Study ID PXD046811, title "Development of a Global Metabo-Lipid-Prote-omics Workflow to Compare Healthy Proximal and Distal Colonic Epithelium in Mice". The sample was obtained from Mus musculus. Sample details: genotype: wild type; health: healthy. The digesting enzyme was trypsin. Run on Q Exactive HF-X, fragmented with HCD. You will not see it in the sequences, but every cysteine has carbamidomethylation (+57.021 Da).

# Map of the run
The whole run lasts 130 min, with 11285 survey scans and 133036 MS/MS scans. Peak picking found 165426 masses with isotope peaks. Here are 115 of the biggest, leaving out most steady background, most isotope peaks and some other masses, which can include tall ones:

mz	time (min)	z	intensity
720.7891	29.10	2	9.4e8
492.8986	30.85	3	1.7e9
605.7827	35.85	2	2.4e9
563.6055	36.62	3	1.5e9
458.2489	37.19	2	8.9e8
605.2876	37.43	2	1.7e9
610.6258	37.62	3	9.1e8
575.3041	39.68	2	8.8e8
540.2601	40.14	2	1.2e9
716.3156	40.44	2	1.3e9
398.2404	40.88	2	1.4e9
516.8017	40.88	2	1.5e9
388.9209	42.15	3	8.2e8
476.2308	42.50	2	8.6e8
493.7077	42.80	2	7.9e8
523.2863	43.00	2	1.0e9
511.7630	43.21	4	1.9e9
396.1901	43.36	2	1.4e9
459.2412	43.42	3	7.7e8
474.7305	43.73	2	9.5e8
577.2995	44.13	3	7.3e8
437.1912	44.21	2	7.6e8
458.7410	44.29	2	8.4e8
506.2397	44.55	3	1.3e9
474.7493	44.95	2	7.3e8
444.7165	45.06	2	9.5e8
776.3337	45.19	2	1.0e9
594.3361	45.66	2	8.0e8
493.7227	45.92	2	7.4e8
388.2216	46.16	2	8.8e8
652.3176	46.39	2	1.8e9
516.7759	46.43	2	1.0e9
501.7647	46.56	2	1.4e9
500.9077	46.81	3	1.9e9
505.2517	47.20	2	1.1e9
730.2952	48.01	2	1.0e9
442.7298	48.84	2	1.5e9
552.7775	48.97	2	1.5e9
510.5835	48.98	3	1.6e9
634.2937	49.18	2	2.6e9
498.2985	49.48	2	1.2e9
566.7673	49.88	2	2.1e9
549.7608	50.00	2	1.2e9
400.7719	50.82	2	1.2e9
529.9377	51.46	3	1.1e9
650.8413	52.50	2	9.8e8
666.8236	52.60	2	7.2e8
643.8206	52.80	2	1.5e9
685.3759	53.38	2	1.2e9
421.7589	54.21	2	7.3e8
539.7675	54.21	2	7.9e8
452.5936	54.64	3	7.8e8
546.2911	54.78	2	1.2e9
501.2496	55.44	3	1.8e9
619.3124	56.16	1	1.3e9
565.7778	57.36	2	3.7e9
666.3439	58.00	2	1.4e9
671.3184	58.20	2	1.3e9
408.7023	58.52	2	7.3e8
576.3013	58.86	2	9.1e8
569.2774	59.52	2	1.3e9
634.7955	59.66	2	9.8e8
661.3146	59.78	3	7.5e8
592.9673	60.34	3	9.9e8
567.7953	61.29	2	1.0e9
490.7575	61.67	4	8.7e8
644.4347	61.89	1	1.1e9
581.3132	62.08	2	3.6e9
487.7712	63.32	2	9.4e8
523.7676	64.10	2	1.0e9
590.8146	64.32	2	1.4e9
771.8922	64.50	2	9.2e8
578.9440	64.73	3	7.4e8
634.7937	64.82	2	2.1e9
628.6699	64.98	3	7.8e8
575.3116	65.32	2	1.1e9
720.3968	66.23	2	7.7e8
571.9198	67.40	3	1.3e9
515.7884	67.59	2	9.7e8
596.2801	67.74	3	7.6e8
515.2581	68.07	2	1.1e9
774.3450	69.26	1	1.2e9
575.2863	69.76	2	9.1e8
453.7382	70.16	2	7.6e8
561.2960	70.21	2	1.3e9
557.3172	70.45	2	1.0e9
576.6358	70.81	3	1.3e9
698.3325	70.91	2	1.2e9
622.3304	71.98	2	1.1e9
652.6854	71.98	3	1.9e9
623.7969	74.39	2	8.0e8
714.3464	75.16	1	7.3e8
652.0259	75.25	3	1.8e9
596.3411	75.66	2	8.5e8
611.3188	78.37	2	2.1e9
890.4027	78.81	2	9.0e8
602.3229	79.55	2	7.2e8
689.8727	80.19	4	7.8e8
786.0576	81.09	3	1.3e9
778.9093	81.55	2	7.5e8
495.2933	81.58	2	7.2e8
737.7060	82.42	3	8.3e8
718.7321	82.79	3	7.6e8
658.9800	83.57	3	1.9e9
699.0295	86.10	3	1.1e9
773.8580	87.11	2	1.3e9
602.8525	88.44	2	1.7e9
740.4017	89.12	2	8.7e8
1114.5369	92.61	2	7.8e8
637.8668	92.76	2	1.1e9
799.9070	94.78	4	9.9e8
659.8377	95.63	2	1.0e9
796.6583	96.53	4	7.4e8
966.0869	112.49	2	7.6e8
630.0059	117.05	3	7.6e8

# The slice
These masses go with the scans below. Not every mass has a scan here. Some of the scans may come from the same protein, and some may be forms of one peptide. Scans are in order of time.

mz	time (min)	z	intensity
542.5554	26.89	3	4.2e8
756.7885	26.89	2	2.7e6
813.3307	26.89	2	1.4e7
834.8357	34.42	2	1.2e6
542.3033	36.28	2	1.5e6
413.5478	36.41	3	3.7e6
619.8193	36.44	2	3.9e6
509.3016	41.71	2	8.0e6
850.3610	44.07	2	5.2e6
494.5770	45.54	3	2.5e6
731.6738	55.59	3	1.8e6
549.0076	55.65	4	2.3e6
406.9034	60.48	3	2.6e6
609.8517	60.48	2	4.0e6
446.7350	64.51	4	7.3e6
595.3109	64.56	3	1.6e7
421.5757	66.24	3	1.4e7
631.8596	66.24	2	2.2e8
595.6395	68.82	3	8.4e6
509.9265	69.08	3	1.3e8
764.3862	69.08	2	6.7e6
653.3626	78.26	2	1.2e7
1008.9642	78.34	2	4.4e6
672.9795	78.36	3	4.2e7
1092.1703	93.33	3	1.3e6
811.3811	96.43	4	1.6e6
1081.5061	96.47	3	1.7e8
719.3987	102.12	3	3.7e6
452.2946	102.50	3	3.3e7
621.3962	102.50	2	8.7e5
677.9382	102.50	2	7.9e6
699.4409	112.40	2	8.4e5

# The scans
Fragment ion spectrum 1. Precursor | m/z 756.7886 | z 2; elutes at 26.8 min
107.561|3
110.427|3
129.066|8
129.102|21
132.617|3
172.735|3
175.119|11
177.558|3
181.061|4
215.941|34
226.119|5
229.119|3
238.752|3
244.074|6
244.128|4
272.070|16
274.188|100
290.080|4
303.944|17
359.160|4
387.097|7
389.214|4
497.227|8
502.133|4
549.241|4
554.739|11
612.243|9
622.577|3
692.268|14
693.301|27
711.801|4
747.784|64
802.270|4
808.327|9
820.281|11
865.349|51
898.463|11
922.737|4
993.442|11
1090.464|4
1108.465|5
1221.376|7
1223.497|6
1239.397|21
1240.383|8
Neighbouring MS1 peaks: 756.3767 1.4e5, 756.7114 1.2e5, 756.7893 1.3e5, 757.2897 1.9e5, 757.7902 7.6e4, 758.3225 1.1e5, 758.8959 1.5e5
Ion assignments:
y1 175.119
y2 274.188
y3 389.214
y4 549.241
y6 693.301
y7 808.327
y8 865.349
y9 993.442
y9^2 497.227
y10 1108.465
y10^2 554.739
y11 1223.497
y12^2 692.268
b2 290.080
b7 820.281
b11 1239.397
y10-H2O 1090.464
b2-H2O 272.070
b3-H2O 387.097
b7-H2O 802.270
b11-H2O 1221.376
p-H2O^2 747.784
int DK 244.128
Peptide call: ECDDKGDGSCDVR (confidence 0.99)
From: Filamin-A (Flna, Q8BTM8) (or a close relative)

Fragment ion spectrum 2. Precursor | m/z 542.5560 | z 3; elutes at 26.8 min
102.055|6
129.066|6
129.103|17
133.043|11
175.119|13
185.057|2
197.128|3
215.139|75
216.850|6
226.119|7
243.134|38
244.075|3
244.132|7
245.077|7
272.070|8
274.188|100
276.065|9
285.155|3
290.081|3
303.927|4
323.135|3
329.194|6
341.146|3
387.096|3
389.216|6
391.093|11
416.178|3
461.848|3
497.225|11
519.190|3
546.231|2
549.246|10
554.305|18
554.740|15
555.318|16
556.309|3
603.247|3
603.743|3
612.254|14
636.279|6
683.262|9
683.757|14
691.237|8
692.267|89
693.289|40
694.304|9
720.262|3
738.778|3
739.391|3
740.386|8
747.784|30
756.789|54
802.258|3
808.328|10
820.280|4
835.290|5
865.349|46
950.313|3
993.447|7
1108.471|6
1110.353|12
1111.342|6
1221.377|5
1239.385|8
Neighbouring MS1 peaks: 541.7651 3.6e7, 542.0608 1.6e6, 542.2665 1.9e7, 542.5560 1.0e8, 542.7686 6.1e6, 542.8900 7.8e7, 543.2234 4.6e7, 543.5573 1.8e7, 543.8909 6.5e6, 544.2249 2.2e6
Compared with scan 1, this peptide measures about 113.08 Da heavier. The two peak together, so the shorter may have broken off the longer in the ion source. Recurring here: scan 1's y4, y7, y8, y9, y9^2, y10, y10^2 and y12^2.
Ion assignments:
y1 175.119
y2 274.188
y3 389.216
y4 549.246
y5 636.279
y7 808.328
y8 865.349
y9 993.447
y9^2 497.225
y10 1108.471
y10^2 554.740
y11^2 612.254
y12^2 692.267
y12^3 461.848
y13^2 756.789
b2 243.134
y10-NH3^2 546.231
y11-H2O^2 603.247
y11-NH3^2 603.743
y12-H2O^2 683.262
y12-NH3^2 683.757
y13-H2O^2 747.784
a2 215.139
int DK 244.132
int EC-H2O 272.070
int CD 276.065
int EC 290.081
int CDD 391.093
int DDKG 416.178
int CDDK 519.190
immonium E 102.055
immonium C(cam) 133.043
Peptide call: IECDDKGDGSCDVR (confidence 0.99)
From: Filamin-A (Flna, Q8BTM8) (or a close relative)

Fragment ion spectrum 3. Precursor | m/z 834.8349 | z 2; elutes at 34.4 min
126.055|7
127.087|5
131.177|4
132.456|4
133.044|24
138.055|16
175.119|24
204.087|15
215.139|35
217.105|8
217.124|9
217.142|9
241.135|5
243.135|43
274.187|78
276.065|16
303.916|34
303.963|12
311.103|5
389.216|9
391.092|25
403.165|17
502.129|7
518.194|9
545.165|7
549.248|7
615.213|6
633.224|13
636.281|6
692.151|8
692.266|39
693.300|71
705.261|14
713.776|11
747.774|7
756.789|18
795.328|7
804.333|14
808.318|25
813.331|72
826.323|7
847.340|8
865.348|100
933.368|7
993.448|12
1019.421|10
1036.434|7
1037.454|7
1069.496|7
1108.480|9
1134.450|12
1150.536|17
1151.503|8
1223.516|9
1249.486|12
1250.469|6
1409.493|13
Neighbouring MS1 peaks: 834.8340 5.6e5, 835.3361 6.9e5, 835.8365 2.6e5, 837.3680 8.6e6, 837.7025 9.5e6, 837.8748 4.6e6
Relative to scan 2, the neutral mass is about 43.01 Da heavier. Recurring here: scan 2's b2, y1, y2, y3, y4, y5, y7 and y8. Shifted by that mass, divided by the ion's charge: scan 2's y9 to 1036.434, y12^2 to 713.776.
Ion assignments:
y1 175.119
y2 274.187
y3 389.216
y4 549.248
y5 636.281
y6 693.300
y7 808.318
y8 865.348
y9 1036.434
y12^2 713.776
b2 243.135
b3 403.165
b4 518.194
b5 633.224
b6 804.333
b13^2 747.774
y8-H2O 847.340
y9-NH3 1019.421
y10-NH3 1134.450
y11-NH3 1249.486
y12-NH3 1409.493
y12-NH3^2 705.261
b5-H2O 615.213
a2 215.139
p-NH3^2 826.323
int CD 276.065
int CDD 391.092
immonium C(cam) 133.044
Peptide call: IECDDK(carb)GDGSCDVR (confidence 0.90)
From: Filamin-A (Flna, Q8BTM8) (or a close relative)

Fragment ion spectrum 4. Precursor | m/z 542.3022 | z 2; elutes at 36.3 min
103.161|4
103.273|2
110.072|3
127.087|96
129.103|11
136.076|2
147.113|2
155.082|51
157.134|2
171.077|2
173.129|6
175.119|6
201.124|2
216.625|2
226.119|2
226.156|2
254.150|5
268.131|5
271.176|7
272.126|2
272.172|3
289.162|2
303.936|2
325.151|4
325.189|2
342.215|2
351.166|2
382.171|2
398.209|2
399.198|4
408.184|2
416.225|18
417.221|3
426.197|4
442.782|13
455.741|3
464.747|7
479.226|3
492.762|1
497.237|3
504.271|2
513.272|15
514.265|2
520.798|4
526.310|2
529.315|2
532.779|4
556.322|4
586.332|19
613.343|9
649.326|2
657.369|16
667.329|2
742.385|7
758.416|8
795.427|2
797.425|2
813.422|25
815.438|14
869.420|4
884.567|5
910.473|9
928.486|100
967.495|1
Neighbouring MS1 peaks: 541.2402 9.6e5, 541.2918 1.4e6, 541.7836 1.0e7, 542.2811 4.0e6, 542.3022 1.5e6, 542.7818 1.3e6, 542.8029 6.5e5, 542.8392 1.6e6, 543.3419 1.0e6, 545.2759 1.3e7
Ion assignments:
y1 175.119
y2 289.162
y5 556.322
y6 613.343
y7 742.385
y8 813.422
b2 271.176
b3 342.215
y8-H2O^2 398.209
b2-NH3 254.150
b3-NH3 325.189
Peptide call: (carb)-VKAEGPGLNR (confidence 0.20); else VK(carb)AEGPGLNR (confidence 0.15)
The fragments leave the site open.
From: Filamin-A (Flna, Q8BTM8), if the peptide is right

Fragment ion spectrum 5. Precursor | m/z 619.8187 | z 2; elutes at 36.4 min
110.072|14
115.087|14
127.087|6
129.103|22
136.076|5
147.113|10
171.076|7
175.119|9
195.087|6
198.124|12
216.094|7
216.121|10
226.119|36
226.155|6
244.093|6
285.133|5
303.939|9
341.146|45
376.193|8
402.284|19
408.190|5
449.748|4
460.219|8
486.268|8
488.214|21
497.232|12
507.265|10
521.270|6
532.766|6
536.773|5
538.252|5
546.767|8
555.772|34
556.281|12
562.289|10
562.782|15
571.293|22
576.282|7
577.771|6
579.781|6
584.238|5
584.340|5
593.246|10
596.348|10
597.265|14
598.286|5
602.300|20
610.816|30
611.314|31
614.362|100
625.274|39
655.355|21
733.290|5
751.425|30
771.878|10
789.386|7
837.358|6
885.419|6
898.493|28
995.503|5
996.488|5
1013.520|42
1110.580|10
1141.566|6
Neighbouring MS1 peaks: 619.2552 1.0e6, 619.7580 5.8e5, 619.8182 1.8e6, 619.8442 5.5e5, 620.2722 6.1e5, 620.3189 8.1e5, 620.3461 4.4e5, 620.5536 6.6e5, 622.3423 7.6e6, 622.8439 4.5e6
Ion assignments:
y1 147.113
y3 402.284
y5 614.362
y6 751.425
y7 898.493
y7^2 449.748
y8 1013.520
y8^2 507.265
y9 1141.566
y9^2 571.293
b2 226.119
b3 341.146
b4 488.214
b5 625.274
b7 837.358
b8^2 497.232
b9^2 546.767
y1-H2O 129.103
y5-H2O 596.348
y8-H2O 995.503
y8-NH3 996.488
y9-H2O^2 562.289
y9-NH3^2 562.782
b9-NH3^2 538.252
a2 198.124
a4 460.219
p-H2O^2 610.816
int QD 244.093
int FH 285.133
immonium H 110.072
p-H2O^2 M+1 611.314
Peptide call: PQDFHPDRVK (confidence 0.99)
From: Filamin-A (Flna, Q8BTM8)

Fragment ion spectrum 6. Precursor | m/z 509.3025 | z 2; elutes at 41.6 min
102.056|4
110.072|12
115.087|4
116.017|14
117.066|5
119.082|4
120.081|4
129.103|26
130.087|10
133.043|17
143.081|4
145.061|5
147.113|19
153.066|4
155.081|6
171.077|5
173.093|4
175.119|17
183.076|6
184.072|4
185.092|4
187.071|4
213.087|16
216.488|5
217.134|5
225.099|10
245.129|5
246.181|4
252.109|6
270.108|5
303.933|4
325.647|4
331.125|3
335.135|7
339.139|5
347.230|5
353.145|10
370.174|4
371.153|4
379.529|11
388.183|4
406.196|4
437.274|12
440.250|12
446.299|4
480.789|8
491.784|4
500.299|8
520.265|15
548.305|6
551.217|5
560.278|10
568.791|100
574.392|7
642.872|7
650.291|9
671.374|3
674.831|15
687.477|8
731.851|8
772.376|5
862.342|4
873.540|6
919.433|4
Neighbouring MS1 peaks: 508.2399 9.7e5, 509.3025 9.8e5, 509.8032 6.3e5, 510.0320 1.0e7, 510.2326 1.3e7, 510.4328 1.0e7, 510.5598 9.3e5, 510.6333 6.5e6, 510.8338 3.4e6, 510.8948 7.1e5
Ion assignments:
y1 147.113
y2 246.181
y3 347.230
y4 446.299
y5 574.392
y6 687.477
y8 873.540
y8^2 437.274
y9^2 480.789
b2 145.061
b4 331.125
b7 671.374
y1-H2O 129.103
y1-NH3 130.087
b3-H2O 184.072
a2 117.066
p-H2O^2 500.299
immonium E 102.056
Peptide call: GSGELKVTVK (confidence 0.99)
From: Filamin-A (Flna, Q8BTM8) (or a close relative)

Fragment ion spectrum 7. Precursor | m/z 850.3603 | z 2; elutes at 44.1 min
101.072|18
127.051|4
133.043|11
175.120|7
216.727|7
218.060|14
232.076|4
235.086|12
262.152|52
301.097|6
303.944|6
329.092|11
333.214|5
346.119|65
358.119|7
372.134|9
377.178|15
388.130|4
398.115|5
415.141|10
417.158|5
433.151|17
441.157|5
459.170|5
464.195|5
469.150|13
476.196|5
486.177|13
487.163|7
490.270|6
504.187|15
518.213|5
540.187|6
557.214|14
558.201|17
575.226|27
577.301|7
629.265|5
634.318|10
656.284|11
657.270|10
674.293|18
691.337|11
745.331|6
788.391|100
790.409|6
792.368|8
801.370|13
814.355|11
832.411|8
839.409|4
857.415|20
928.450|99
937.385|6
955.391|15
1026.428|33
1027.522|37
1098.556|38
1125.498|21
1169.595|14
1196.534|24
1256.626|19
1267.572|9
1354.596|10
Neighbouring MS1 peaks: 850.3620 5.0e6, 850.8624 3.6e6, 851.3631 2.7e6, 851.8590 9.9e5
Ion assignments:
y1 175.120
y2 262.152
y3 377.178
y5 577.301
y6 634.318
y7 691.337
y8 788.391
y9 955.391
y10 1026.428
y11 1125.498
y12 1196.534
y13 1267.572
y14 1354.596
b2 218.060
b3 346.119
b4 433.151
b5 504.187
b6 575.226
b7 674.293
b8 745.331
y9-H3PO4 857.415
y9-H2O 937.385
y10-H3PO4 928.450
y11-H3PO4 1027.522
y12-H3PO4 1098.556
y13-H3PO4 1169.595
y14-H3PO4 1256.626
b3-NH3 329.092
b4-H2O 415.141
b5-H2O 486.177
b5-NH3 487.163
b6-H2O 557.214
b6-NH3 558.201
b7-H2O 656.284
b7-NH3 657.270
b9-H3PO4 814.355
a1 133.043
a5 476.196
p-H3PO4^2 801.370
immonium Q 101.072
Peptide call: CGQSAAVAS(ph)PGGSIDSR (confidence 0.99)
From: Filamin-A (Flna, Q8BTM8)

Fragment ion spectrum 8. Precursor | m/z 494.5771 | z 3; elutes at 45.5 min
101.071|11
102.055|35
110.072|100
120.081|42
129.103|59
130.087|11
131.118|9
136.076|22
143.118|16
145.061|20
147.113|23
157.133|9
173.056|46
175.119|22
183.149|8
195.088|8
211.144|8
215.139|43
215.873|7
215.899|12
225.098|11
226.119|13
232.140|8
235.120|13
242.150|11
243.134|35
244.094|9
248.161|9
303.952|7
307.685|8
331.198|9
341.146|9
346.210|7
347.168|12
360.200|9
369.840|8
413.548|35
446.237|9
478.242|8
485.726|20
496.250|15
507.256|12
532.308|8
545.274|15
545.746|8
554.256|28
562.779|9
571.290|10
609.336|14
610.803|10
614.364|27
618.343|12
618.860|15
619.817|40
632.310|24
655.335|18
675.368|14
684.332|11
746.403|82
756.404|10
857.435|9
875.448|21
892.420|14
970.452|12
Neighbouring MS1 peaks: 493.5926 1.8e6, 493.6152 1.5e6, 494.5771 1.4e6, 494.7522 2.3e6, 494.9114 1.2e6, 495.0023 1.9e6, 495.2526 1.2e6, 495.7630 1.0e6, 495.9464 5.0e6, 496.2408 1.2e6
Compared with scan 5, the neutral mass is about 243.09 Da heavier. The peaks in common include that scan's y1, y5, y8^2 and y9^2.
Ion assignments:
y1 147.113
y5 614.364
y5^2 307.685
y8^2 507.256
y9^2 571.290
y10^2 619.817
y10^3 413.548
y11^2 655.335
b1 173.056
b2 244.094
b3 341.146
y1-H2O 129.103
y1-NH3 130.087
y9-NH3^2 562.779
a1 145.061
immonium Q 101.071
immonium E 102.055
immonium H 110.072
immonium F 120.081
Peptide call: (carb)-EAPQDFHPDRVK (confidence 0.90)
From: Filamin-A (Flna, Q8BTM8)

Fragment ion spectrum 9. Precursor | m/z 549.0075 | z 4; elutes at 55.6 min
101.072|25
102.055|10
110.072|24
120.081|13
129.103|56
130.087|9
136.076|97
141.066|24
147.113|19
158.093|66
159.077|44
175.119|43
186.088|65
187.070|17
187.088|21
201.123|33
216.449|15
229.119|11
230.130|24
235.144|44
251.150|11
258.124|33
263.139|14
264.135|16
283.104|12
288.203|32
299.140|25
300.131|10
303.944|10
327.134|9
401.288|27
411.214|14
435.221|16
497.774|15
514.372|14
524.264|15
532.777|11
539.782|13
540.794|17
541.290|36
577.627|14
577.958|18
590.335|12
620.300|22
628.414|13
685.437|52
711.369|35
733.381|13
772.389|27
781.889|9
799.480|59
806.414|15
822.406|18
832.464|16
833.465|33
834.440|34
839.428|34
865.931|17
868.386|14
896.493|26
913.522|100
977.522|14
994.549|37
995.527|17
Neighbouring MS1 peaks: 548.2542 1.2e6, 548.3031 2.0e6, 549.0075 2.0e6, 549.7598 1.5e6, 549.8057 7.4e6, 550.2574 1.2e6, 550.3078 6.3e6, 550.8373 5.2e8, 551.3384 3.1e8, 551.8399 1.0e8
Ion assignments:
y1 147.113
y4 590.335
y13^2 781.889
y15^2 865.931
y15^3 577.627
b2 187.070
y1-H2O 129.103
y1-NH3 130.087
a2 159.077
immonium E 102.055
y15^3 M+1 577.958
Peptide call: DAEM(ox)PATEKDLAEDAPW(diox)KK (confidence 0.35)
From: Filamin-A (Flna, Q8BTM8), if the peptide is right

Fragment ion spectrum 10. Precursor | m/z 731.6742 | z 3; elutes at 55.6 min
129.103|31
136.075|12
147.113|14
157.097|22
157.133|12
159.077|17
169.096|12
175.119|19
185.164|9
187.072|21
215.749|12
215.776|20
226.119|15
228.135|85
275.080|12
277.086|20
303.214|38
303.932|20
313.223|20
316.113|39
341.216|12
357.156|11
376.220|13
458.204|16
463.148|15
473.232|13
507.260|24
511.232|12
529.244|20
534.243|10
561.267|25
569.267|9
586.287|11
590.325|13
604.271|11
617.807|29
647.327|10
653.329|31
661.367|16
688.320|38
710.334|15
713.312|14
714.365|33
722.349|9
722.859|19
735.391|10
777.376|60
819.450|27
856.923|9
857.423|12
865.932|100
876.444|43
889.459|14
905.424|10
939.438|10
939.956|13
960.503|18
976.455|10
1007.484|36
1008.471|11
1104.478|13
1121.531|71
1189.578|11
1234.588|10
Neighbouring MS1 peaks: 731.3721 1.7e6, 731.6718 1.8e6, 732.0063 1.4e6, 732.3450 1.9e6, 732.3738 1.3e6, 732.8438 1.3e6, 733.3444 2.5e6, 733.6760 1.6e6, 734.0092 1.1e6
Ion assignments:
y1 147.113
y4 590.325
y5 661.367
y7 905.424
y8 976.455
y15^2 865.932
y16^2 939.438
b2 187.072
b3 316.113
b4 463.148
y1-H2O 129.103
y12-H2O^2 722.349
y12-NH3^2 722.859
y15-H2O^2 856.923
y15-NH3^2 857.423
a2 159.077
p-CH4SO^3 710.334
Peptide call: DAEM(ox)PATEKDLAEDAPW(diox)KK (confidence 0.40)
From: Filamin-A (Flna, Q8BTM8), if the peptide is right

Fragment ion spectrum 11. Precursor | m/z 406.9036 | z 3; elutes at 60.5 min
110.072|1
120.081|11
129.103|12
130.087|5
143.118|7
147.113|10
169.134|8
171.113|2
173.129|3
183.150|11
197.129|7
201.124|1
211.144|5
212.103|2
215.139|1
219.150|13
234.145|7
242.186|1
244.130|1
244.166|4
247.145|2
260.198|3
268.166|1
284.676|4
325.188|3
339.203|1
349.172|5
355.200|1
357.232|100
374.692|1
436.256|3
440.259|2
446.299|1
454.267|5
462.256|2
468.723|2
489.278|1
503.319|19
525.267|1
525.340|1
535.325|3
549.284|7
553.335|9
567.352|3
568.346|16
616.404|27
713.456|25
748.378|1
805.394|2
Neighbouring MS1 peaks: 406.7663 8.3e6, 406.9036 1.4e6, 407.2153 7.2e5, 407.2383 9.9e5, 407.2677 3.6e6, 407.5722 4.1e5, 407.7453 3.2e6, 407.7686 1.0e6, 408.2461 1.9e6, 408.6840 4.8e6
Ion assignments:
y1 147.113
y2 234.145
y3 349.172
y4 462.256
y5 549.284
y1-H2O 129.103
y1-NH3 130.087
b5-H2O 553.335
Peptide call: ESIKLVSIDSK (confidence 0.90)
From: Filamin-A (Flna, Q8BTM8) (or a close relative)
Probable co-eluting peptide: VPLGSVIK, 2+, precursor 406.77. Ions: b2 197.129, y2 260.198, y4 446.299, b5 454.267, y5 503.319, y6 616.404, y7 713.456

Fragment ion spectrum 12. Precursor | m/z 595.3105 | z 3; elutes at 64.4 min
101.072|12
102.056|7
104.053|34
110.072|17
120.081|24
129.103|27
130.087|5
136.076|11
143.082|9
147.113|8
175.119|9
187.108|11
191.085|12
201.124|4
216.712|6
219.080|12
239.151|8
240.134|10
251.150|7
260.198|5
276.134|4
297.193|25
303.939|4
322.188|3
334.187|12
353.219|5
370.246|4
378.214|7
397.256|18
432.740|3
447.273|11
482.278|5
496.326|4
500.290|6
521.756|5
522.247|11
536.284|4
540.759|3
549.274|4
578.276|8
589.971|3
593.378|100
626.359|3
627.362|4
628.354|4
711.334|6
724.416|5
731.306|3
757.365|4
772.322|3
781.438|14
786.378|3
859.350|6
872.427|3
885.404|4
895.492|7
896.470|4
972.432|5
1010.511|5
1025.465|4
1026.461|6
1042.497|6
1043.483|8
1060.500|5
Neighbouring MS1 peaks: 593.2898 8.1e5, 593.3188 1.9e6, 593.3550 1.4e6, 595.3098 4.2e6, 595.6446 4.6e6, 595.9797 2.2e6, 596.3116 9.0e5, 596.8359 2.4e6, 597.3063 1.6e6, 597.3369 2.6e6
Ion assignments:
y1 147.113
y2 260.198
y3 397.256
y4 496.326
y5 593.378
y5^2 297.193
y6 724.416
y7 781.438
y8 895.492
y9 1010.511
b3 370.246
b9 1060.500
y1-H2O 129.103
y1-NH3 130.087
b2-H2O 239.151
b2-NH3 240.134
b3-NH3 353.219
b4-NH3 500.290
b5-H2O 627.362
b9-H2O 1042.497
b9-NH3 1043.483
b9-H2O^2 521.756
b9-NH3^2 522.247
a1 101.072
int HL 251.150
int FQ 276.134
int PVH 334.187
int PVHL 447.273
immonium E 102.056
immonium M 104.053
immonium H 110.072
immonium F 120.081
Peptide call: QKLFQEDNGMPVHLK (confidence 0.99)
From: Cytochrome c oxidase subunit 7A2, mitochondrial (Cox7a2, P48771)

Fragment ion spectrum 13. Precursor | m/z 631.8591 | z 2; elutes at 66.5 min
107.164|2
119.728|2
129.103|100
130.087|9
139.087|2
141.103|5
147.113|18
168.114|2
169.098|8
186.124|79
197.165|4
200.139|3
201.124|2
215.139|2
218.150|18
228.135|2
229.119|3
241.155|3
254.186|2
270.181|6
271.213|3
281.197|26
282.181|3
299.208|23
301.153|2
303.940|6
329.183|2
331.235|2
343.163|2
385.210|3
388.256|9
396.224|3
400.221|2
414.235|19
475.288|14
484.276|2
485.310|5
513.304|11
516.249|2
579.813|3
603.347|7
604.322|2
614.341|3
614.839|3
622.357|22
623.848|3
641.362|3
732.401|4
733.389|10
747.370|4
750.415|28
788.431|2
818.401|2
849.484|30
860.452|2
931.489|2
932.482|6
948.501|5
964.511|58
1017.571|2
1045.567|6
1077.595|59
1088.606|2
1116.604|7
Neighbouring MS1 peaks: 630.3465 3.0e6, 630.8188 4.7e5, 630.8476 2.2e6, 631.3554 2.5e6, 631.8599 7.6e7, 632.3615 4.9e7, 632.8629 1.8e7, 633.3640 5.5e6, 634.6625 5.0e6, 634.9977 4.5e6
Ion assignments:
y1 147.113
y2 218.150
y3 331.235
y4 388.256
y5 475.288
y6 622.357
y7 750.415
y8 849.484
y9 964.511
y10 1077.595
y11^2 603.347
b2 186.124
b3 299.208
b4 414.235
b5 513.304
b6 641.362
b7 788.431
b9 932.482
b10 1045.567
b11 1116.604
y1-H2O 129.103
y1-NH3 130.087
y2-H2O 200.139
y2-NH3 201.124
y7-H2O 732.401
y7-NH3 733.389
b2-H2O 168.114
b2-NH3 169.098
b3-H2O 281.197
b3-NH3 282.181
b4-H2O 396.224
a3 271.213
a5 485.310
a10 1017.571
a11 1088.606
int VQ 228.135
int LD 229.119
int SGLA 329.183
int DVQ 343.163
Peptide call: GKLDVQFSGLAK (confidence 0.99)
From: Filamin-A (Flna, Q8BTM8)

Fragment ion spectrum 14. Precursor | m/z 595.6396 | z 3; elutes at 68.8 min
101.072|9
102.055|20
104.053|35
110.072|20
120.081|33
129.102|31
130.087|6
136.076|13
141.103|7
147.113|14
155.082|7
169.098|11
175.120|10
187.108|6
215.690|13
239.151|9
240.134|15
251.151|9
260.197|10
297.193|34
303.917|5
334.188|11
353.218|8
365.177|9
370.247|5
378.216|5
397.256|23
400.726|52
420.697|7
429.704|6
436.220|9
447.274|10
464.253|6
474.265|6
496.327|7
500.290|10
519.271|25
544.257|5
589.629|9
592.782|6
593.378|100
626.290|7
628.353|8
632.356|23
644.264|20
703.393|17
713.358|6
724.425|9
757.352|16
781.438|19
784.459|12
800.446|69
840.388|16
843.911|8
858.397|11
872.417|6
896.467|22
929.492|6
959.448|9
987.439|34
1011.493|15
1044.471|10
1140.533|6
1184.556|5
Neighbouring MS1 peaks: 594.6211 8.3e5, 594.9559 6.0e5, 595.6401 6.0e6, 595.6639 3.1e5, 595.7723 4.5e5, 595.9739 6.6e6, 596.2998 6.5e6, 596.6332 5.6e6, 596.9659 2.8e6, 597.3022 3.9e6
Relative to scan 12, the neutral mass is about 0.99 Da heavier. Recurring here: that scan's y1, y2, y3, y4, y5, y5^2, y6 and y7. Shifted by that mass: that scan's y8 to 896.467, y9 to 1011.493.
Ion assignments:
y1 147.113
y2 260.197
y3 397.256
y4 496.327
y5 593.378
y5^2 297.193
y6 724.425
y7 781.438
y8 896.467
y9 1011.493
y10 1140.533
b3 370.247
y1-H2O 129.102
y1-NH3 130.087
y11-NH3^2 626.290
b2-H2O 239.151
b2-NH3 240.134
b3-NH3 353.218
b4-NH3 500.290
b5-NH3 628.353
b7-NH3 872.417
b7-H2O^2 436.220
b8-NH3 987.439
b9-NH3 1044.471
a1 101.072
p-H2O^3 589.629
int HL 251.151
int PVH 334.188
int PVHL 447.274
immonium E 102.055
immonium M 104.053
immonium H 110.072
immonium F 120.081
Peptide call: QKLFQEDN(deam)GMPVHLK (confidence 0.99)
From: Cytochrome c oxidase subunit 7A2, mitochondrial (Cox7a2, P48771)

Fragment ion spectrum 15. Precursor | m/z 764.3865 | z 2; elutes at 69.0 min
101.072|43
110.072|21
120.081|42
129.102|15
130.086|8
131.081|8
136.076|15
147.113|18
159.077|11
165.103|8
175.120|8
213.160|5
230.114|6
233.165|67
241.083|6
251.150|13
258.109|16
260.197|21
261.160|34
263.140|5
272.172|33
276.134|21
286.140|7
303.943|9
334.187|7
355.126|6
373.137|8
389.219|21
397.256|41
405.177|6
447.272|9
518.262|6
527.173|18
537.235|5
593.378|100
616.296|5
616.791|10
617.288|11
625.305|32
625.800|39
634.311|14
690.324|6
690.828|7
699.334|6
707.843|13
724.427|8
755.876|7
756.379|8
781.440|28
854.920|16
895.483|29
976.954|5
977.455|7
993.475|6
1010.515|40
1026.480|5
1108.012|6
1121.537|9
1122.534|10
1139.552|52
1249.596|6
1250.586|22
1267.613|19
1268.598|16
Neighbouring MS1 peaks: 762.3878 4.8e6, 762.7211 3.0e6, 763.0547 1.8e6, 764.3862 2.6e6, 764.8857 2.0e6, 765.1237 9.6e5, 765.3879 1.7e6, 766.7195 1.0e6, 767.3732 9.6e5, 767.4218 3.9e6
Against scan 12, this peptide measures about 256.15 Da lighter. Recurring here: that scan's y1, y2, y3, y5, y7, y8 and y9.
Ion assignments:
y1 147.113
y2 260.197
y3 397.256
y5 593.378
y7 781.440
y8 895.483
y9 1010.515
y10 1139.552
y11 1267.613
y11^2 634.311
y12^2 707.843
b2 261.160
b3 389.219
b4 518.262
y1-H2O 129.102
y1-NH3 130.086
y9-NH3 993.475
y10-H2O 1121.537
y10-NH3 1122.534
y11-H2O 1249.596
y11-H2O^2 625.305
y11-NH3^2 625.800
y12-NH3^2 699.334
a2 233.165
p-NH3^2 755.876
int QE-CO 230.114
int HL 251.150
int QE 258.109
int FQ 276.134
int PVH 334.187
int QED-H2O 355.126
int QED 373.137
int FQE 405.177
int PVHL 447.272
immonium Q 101.072
immonium H 110.072
immonium F 120.081
p-NH3^2 M+1 756.379
Peptide call: LFQEDNGMPVHLK (confidence 0.99)
From: Cytochrome c oxidase subunit 7A2, mitochondrial (Cox7a2, P48771)

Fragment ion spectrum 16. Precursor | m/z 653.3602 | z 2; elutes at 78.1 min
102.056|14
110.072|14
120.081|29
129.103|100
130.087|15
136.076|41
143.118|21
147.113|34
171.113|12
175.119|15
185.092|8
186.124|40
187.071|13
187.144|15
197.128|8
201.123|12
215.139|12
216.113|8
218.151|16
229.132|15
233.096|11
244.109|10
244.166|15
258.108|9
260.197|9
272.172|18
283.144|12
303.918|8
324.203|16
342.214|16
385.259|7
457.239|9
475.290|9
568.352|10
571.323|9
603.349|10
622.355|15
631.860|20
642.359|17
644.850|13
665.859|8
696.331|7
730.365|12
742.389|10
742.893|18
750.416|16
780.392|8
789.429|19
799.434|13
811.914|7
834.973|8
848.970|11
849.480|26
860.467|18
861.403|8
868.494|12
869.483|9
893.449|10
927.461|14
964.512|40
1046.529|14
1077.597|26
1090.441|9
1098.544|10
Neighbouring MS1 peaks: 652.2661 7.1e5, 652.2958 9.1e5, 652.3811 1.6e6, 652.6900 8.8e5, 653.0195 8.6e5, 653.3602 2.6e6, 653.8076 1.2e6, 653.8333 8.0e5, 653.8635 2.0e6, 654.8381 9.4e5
Compared with scan 13, this peptide measures about 43.00 Da heavier. The peaks in common include scan 13's y2, y5, y6, y7, y8, y9, y10 and y11^2. Moved by the same mass: that scan's b2 to 229.132, b3 to 342.214, b4 to 457.239.
Ion assignments:
y1 147.113
y2 218.151
y5 475.290
y6 622.355
y7 750.416
y8 849.480
y9 964.512
y10 1077.597
y11^2 603.349
b2 229.132
b3 342.214
b4 457.239
y1-H2O 129.103
y1-NH3 130.087
y2-NH3 201.123
b3-H2O 324.203
p-NH3^2 644.850
immonium F 120.081
Peptide call: (carb)-GKLDVQFSGLAK (confidence 0.85)
From: Filamin-A (Flna, Q8BTM8)

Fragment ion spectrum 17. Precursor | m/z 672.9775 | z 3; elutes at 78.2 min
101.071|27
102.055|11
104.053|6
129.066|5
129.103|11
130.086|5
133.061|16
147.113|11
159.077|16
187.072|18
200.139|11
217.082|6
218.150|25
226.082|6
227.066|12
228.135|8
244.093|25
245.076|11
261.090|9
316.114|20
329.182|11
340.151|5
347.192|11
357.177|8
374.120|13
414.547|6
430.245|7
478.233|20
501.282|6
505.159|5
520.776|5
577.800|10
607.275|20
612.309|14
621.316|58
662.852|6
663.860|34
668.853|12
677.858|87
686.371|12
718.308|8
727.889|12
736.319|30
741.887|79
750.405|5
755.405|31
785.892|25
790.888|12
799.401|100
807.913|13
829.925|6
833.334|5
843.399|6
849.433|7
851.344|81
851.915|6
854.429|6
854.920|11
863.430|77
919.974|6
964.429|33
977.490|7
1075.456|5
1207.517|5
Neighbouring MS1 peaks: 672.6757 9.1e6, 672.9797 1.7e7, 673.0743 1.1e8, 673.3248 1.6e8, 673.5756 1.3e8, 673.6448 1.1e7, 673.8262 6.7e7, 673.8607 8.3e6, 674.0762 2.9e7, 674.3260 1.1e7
Ion assignments:
y1 147.113
y3 430.245
y4 501.282
y14^2 785.892
b2 187.072
b3 316.114
y1-H2O 129.103
y1-NH3 130.086
y10-H2O^2 577.800
a2 159.077
immonium E 102.055
immonium M 104.053
Peptide call: DAEMPATEKDLAEDAPWK (confidence 0.90)
From: Filamin-A (Flna, Q8BTM8)
Probable co-eluting peptide: LRQLEDERNSLQDQLDEEMEAK, 4+, precursor 673.07. Ions: y2 218.150, y3 347.192, y4 478.233, y5 607.275, y6 736.319, b6 755.405, y7 851.344, y8 964.429, y10 1207.517

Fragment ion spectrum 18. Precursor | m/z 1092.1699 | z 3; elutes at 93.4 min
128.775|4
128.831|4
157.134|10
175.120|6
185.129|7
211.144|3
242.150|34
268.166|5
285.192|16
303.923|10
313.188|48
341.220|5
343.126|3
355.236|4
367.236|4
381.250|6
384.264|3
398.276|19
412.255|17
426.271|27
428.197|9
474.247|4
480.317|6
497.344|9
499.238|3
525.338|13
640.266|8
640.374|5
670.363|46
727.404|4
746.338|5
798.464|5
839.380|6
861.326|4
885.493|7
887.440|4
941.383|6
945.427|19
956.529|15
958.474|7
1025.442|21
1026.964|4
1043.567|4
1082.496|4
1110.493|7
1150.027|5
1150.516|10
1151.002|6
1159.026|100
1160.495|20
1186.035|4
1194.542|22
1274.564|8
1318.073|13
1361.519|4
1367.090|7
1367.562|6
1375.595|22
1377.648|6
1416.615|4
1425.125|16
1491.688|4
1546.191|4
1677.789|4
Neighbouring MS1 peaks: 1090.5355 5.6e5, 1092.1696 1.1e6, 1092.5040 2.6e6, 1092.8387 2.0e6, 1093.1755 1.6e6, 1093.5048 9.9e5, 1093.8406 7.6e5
Ion assignments:
y1 175.120
y4 474.247
y6 670.363
y7 798.464
y8 885.493
y9 956.529
y13 1491.688
y13^2 746.338
y14 1677.789
y14^2 839.380
y16^2 945.427
y17^2 1025.442
y19^2 1110.493
y20^2 1159.026
y21^2 1194.542
y22^2 1274.564
y23^2 1318.073
y24^2 1375.595
y25^2 1425.125
b2 185.129
b3 242.150
b4 313.188
b5 426.271
b6 525.338
b7 640.374
b8 727.404
b9 887.440
b10 958.474
y20-H2O^2 1150.027
y20-NH3^2 1150.516
y21-NH3^2 1186.035
y24-NH3^2 1367.090
y25-NH3^2 1416.615
a2 157.134
a4 285.192
a5 398.276
a6 497.344
int PGL 268.166
int GALV 341.220
int LGAL 355.236
int SKPV 412.255
int PGLC 428.197
Peptide call: ALGALVDSCAPGLCPDWDSW(diox)DASKPVNNAR (confidence 0.85)
From: Filamin-A (Flna, Q8BTM8)

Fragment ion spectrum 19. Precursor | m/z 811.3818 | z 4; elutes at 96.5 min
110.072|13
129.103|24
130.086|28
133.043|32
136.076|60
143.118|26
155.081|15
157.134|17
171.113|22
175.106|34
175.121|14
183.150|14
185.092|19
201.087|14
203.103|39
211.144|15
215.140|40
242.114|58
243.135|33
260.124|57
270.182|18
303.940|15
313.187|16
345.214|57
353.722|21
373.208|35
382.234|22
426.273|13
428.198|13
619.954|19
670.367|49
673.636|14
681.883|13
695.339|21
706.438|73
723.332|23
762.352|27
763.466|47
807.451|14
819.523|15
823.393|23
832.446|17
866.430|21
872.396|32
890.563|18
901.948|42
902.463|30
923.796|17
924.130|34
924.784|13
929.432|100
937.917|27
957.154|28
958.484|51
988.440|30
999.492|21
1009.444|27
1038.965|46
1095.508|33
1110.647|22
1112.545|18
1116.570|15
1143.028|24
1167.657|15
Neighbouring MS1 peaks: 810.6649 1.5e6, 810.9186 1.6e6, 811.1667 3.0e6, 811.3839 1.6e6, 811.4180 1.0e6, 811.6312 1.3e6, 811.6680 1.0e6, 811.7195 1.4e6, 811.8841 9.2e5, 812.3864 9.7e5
Against scan 18, the neutral mass is about 31.99 Da lighter. Recurring here: scan 18's b4, b5, b10, y1 and y6. Moved by the same mass, divided by the ion's charge: that scan's y14^2 to 823.393, y16^2 to 929.432, y17^2 to 1009.444, y20^2 to 1143.028.
Ion assignments:
y1 175.121
y6 670.367
y14^2 823.393
y16^2 929.432
y16^3 619.954
y17^2 1009.444
y20^2 1143.028
y20^3 762.352
b4 313.187
b5 426.273
b10 958.484
b12 1112.545
y15-NH3^2 872.396
a2 157.134
int PGLC 428.198
immonium C(cam) 133.043
Peptide call: ALGALVDSCAPGLCPDWDSWDASKPVNNAR (confidence 0.90)
From: Filamin-A (Flna, Q8BTM8)

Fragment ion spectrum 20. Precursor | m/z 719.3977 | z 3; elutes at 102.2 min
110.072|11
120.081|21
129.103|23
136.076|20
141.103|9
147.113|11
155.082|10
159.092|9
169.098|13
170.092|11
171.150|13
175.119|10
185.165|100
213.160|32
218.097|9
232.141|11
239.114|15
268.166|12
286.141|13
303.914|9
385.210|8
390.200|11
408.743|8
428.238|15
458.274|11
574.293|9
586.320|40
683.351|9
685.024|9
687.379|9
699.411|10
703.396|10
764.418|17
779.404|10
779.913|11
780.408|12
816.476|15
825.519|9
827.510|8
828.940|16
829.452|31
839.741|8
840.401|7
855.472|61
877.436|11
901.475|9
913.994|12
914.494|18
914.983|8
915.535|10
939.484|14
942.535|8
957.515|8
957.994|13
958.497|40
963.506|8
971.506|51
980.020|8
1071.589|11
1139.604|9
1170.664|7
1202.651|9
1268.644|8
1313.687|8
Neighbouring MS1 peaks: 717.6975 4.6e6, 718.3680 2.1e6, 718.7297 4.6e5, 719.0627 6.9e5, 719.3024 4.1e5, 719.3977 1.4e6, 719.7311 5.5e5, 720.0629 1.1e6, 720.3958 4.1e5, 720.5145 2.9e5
Ion assignments: none made
Peptide call: no reliable match

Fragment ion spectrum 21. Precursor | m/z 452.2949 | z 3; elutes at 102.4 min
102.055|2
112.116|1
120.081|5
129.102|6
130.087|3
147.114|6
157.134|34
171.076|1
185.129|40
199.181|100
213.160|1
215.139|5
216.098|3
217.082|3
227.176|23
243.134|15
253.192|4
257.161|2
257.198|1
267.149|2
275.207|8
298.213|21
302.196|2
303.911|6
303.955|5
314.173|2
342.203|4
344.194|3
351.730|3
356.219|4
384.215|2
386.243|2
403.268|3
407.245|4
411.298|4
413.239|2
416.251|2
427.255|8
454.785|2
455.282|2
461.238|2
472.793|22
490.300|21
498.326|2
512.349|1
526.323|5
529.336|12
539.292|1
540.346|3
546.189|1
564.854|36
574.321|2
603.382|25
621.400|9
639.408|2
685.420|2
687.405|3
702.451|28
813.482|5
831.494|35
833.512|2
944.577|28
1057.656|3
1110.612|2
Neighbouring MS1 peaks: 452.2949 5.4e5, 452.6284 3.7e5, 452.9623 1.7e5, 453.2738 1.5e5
Ion assignments:
y1 147.114
y2 275.207
y3 403.268
y4 490.300
y5 603.382
y5^2 302.196
y6 702.451
y6^2 351.730
y7 831.494
y7^2 416.251
y8 944.577
y8^2 472.793
y9 1057.656
y9^2 529.336
y10^2 564.854
y11^2 621.400
b2 227.176
b3 298.213
b4 411.298
y1-H2O 129.102
y1-NH3 130.087
y2-H2O 257.198
y3-NH3 386.243
y6-NH3 685.420
y7-H2O 813.482
y7-H2O^2 407.245
a2 199.181
int IA-CO 157.134
int IA 185.129
int VL 213.160
int LE-CO 215.139
int SQ 216.098
int LE 243.134
int QK 257.161
int LEV 342.203
int SQK 344.194
int LLE 356.219
int ALLE 427.255
immonium E 102.055
Peptide call: LIALLEVLSQKK (confidence 0.99)
From: Filamin-A (Flna, Q8BTM8)

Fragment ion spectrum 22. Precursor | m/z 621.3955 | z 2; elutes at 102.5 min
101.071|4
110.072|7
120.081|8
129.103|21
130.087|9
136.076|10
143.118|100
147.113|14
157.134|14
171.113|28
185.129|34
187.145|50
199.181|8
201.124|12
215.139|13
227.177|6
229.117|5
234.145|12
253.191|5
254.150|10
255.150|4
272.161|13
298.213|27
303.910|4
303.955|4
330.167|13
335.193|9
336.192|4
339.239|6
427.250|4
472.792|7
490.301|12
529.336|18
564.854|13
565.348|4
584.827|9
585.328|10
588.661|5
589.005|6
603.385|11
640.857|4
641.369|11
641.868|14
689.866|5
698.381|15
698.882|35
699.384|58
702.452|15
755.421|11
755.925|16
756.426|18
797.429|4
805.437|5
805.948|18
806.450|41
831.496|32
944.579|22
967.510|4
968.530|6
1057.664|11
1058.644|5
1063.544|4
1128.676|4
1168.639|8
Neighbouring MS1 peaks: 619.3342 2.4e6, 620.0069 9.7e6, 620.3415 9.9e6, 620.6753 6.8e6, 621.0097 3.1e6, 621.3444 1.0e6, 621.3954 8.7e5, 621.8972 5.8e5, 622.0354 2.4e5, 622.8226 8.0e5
Against scan 21, the neutral mass is about 113.09 Da lighter. The two peak together, so the shorter may have broken off the longer in the ion source. Recurring here: scan 21's y5, y6, y7, y8, y8^2, y9, y9^2 and y10^2. Shifted by that mass: scan 21's b3 to 185.129 (b2 here), b4 to 298.213 (b3 here).
Ion assignments:
y1 147.113
y4 490.301
y5 603.385
y6 702.452
y7 831.496
y8 944.579
y8^2 472.792
y9 1057.664
y9^2 529.336
y10^2 564.854
b2 185.129
b3 298.213
y1-H2O 129.103
y1-NH3 130.087
a2 157.134
immonium Q 101.071
Peptide call: IALLEVLSQKK (confidence 0.99)
From: Filamin-A (Flna, Q8BTM8)

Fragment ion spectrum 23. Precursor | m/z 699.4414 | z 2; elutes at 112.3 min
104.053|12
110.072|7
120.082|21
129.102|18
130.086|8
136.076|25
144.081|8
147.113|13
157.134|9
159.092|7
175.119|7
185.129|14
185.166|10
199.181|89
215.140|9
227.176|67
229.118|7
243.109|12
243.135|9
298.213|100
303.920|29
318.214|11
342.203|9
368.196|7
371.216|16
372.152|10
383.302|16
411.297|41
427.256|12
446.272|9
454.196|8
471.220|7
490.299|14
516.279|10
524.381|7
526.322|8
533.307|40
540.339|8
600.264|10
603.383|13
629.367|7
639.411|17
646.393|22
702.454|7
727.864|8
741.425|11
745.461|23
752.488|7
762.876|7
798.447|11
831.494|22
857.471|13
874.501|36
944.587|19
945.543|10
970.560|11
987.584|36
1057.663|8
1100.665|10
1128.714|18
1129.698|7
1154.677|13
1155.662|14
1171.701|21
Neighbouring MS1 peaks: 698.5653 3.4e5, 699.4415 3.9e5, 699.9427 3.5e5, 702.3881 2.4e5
Compared with scan 21, this peptide measures about 43.01 Da heavier. Shared peaks include that scan's b2, b3, b4 and y1. Shifted by that mass: scan 21's y2 to 318.214, y3 to 446.272, y4 to 533.307, y5 to 646.393, y6 to 745.461.
Ion assignments:
y1 147.113
y2 318.214
y3 446.272
y4 533.307
y5 646.393
y6 745.461
y7 874.501
y8 987.584
y9 1100.665
y10 1171.701
b2 227.176
b3 298.213
b4 411.297
b5 524.381
b7 752.488
y1-H2O 129.102
y1-NH3 130.086
y4-NH3 516.279
y5-NH3 629.367
y7-NH3 857.471
y8-NH3 970.560
y10-NH3 1154.677
a2 199.181
a4 383.302
int IA-CO 157.134
int IA 185.129
int LE-CO 215.140
int EV 229.118
int LE 243.135
int LEV 342.203
int ALLE 427.256
Peptide call: LIALLEVLSQK(carb)K (confidence 0.90)
From: Filamin-A (Flna, Q8BTM8)

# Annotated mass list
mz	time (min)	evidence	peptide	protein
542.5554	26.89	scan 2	IECDDKGDGSCDVR	Flna (or a close relative)
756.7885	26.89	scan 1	ECDDKGDGSCDVR	Flna (or a close relative)
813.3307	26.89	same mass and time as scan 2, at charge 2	IECDDKGDGSCDVR	Flna (or a close relative)
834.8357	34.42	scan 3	IECDDK(carb)GDGSCDVR	Flna (or a close relative)
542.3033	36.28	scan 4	(carb)-VKAEGPGLNR (only a guess)	Flna, if the peptide is right
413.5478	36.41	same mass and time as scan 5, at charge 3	PQDFHPDRVK	Flna
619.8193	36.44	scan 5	PQDFHPDRVK	Flna
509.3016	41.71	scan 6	GSGELKVTVK	Flna (or a close relative)
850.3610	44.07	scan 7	CGQSAAVAS(ph)PGGSIDSR	Flna
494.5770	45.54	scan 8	(carb)-EAPQDFHPDRVK	Flna
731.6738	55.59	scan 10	DAEM(ox)PATEKDLAEDAPW(diox)KK (only a guess)	Flna, if the peptide is right
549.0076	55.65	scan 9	DAEM(ox)PATEKDLAEDAPW(diox)KK (only a guess)	Flna, if the peptide is right
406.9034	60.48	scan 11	ESIKLVSIDSK	Flna (or a close relative)
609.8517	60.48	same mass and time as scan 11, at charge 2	ESIKLVSIDSK	Flna (or a close relative)
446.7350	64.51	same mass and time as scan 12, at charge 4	QKLFQEDNGMPVHLK	Cox7a2
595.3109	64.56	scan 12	QKLFQEDNGMPVHLK	Cox7a2
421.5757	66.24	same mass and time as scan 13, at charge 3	GKLDVQFSGLAK	Flna
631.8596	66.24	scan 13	GKLDVQFSGLAK	Flna
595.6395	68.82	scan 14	QKLFQEDN(deam)GMPVHLK	Cox7a2
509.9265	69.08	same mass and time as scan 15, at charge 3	LFQEDNGMPVHLK	Cox7a2
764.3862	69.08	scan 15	LFQEDNGMPVHLK	Cox7a2
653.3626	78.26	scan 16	(carb)-GKLDVQFSGLAK	Flna
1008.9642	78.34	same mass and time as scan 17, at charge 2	DAEMPATEKDLAEDAPWK	Flna
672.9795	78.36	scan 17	DAEMPATEKDLAEDAPWK	Flna
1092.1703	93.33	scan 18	ALGALVDSCAPGLCPDWDSW(diox)DASKPVNNAR	Flna
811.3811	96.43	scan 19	ALGALVDSCAPGLCPDWDSWDASKPVNNAR	Flna
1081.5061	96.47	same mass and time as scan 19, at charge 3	ALGALVDSCAPGLCPDWDSWDASKPVNNAR	Flna
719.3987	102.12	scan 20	not assigned	-
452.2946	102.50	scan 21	LIALLEVLSQKK	Flna
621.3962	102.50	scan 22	IALLEVLSQKK	Flna
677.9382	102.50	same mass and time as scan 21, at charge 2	LIALLEVLSQKK	Flna
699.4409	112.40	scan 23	LIALLEVLSQK(carb)K	Flna

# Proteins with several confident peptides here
- Scans 1, 2, 3, 5, 6, 7, 8, 11, 13, 16, 17, 18, 19, 21, 22 and 23: 12 peptides of Filamin-A (Flna, Q8BTM8). These scans cover residues 8-42, 77-88, 117-127, 197-226, 511-520, 621-634, 665-676 and 905-916 of its 2647 residues. 4 of the peptides could also come from a close relative. Scans 4, 9 and 10 may belong here too.
- Scans 12, 14 and 15: 2 peptides of Cytochrome c oxidase subunit 7A2, mitochondrial (Cox7a2, P48771). These scans cover residues 32-46 of its 83 residues.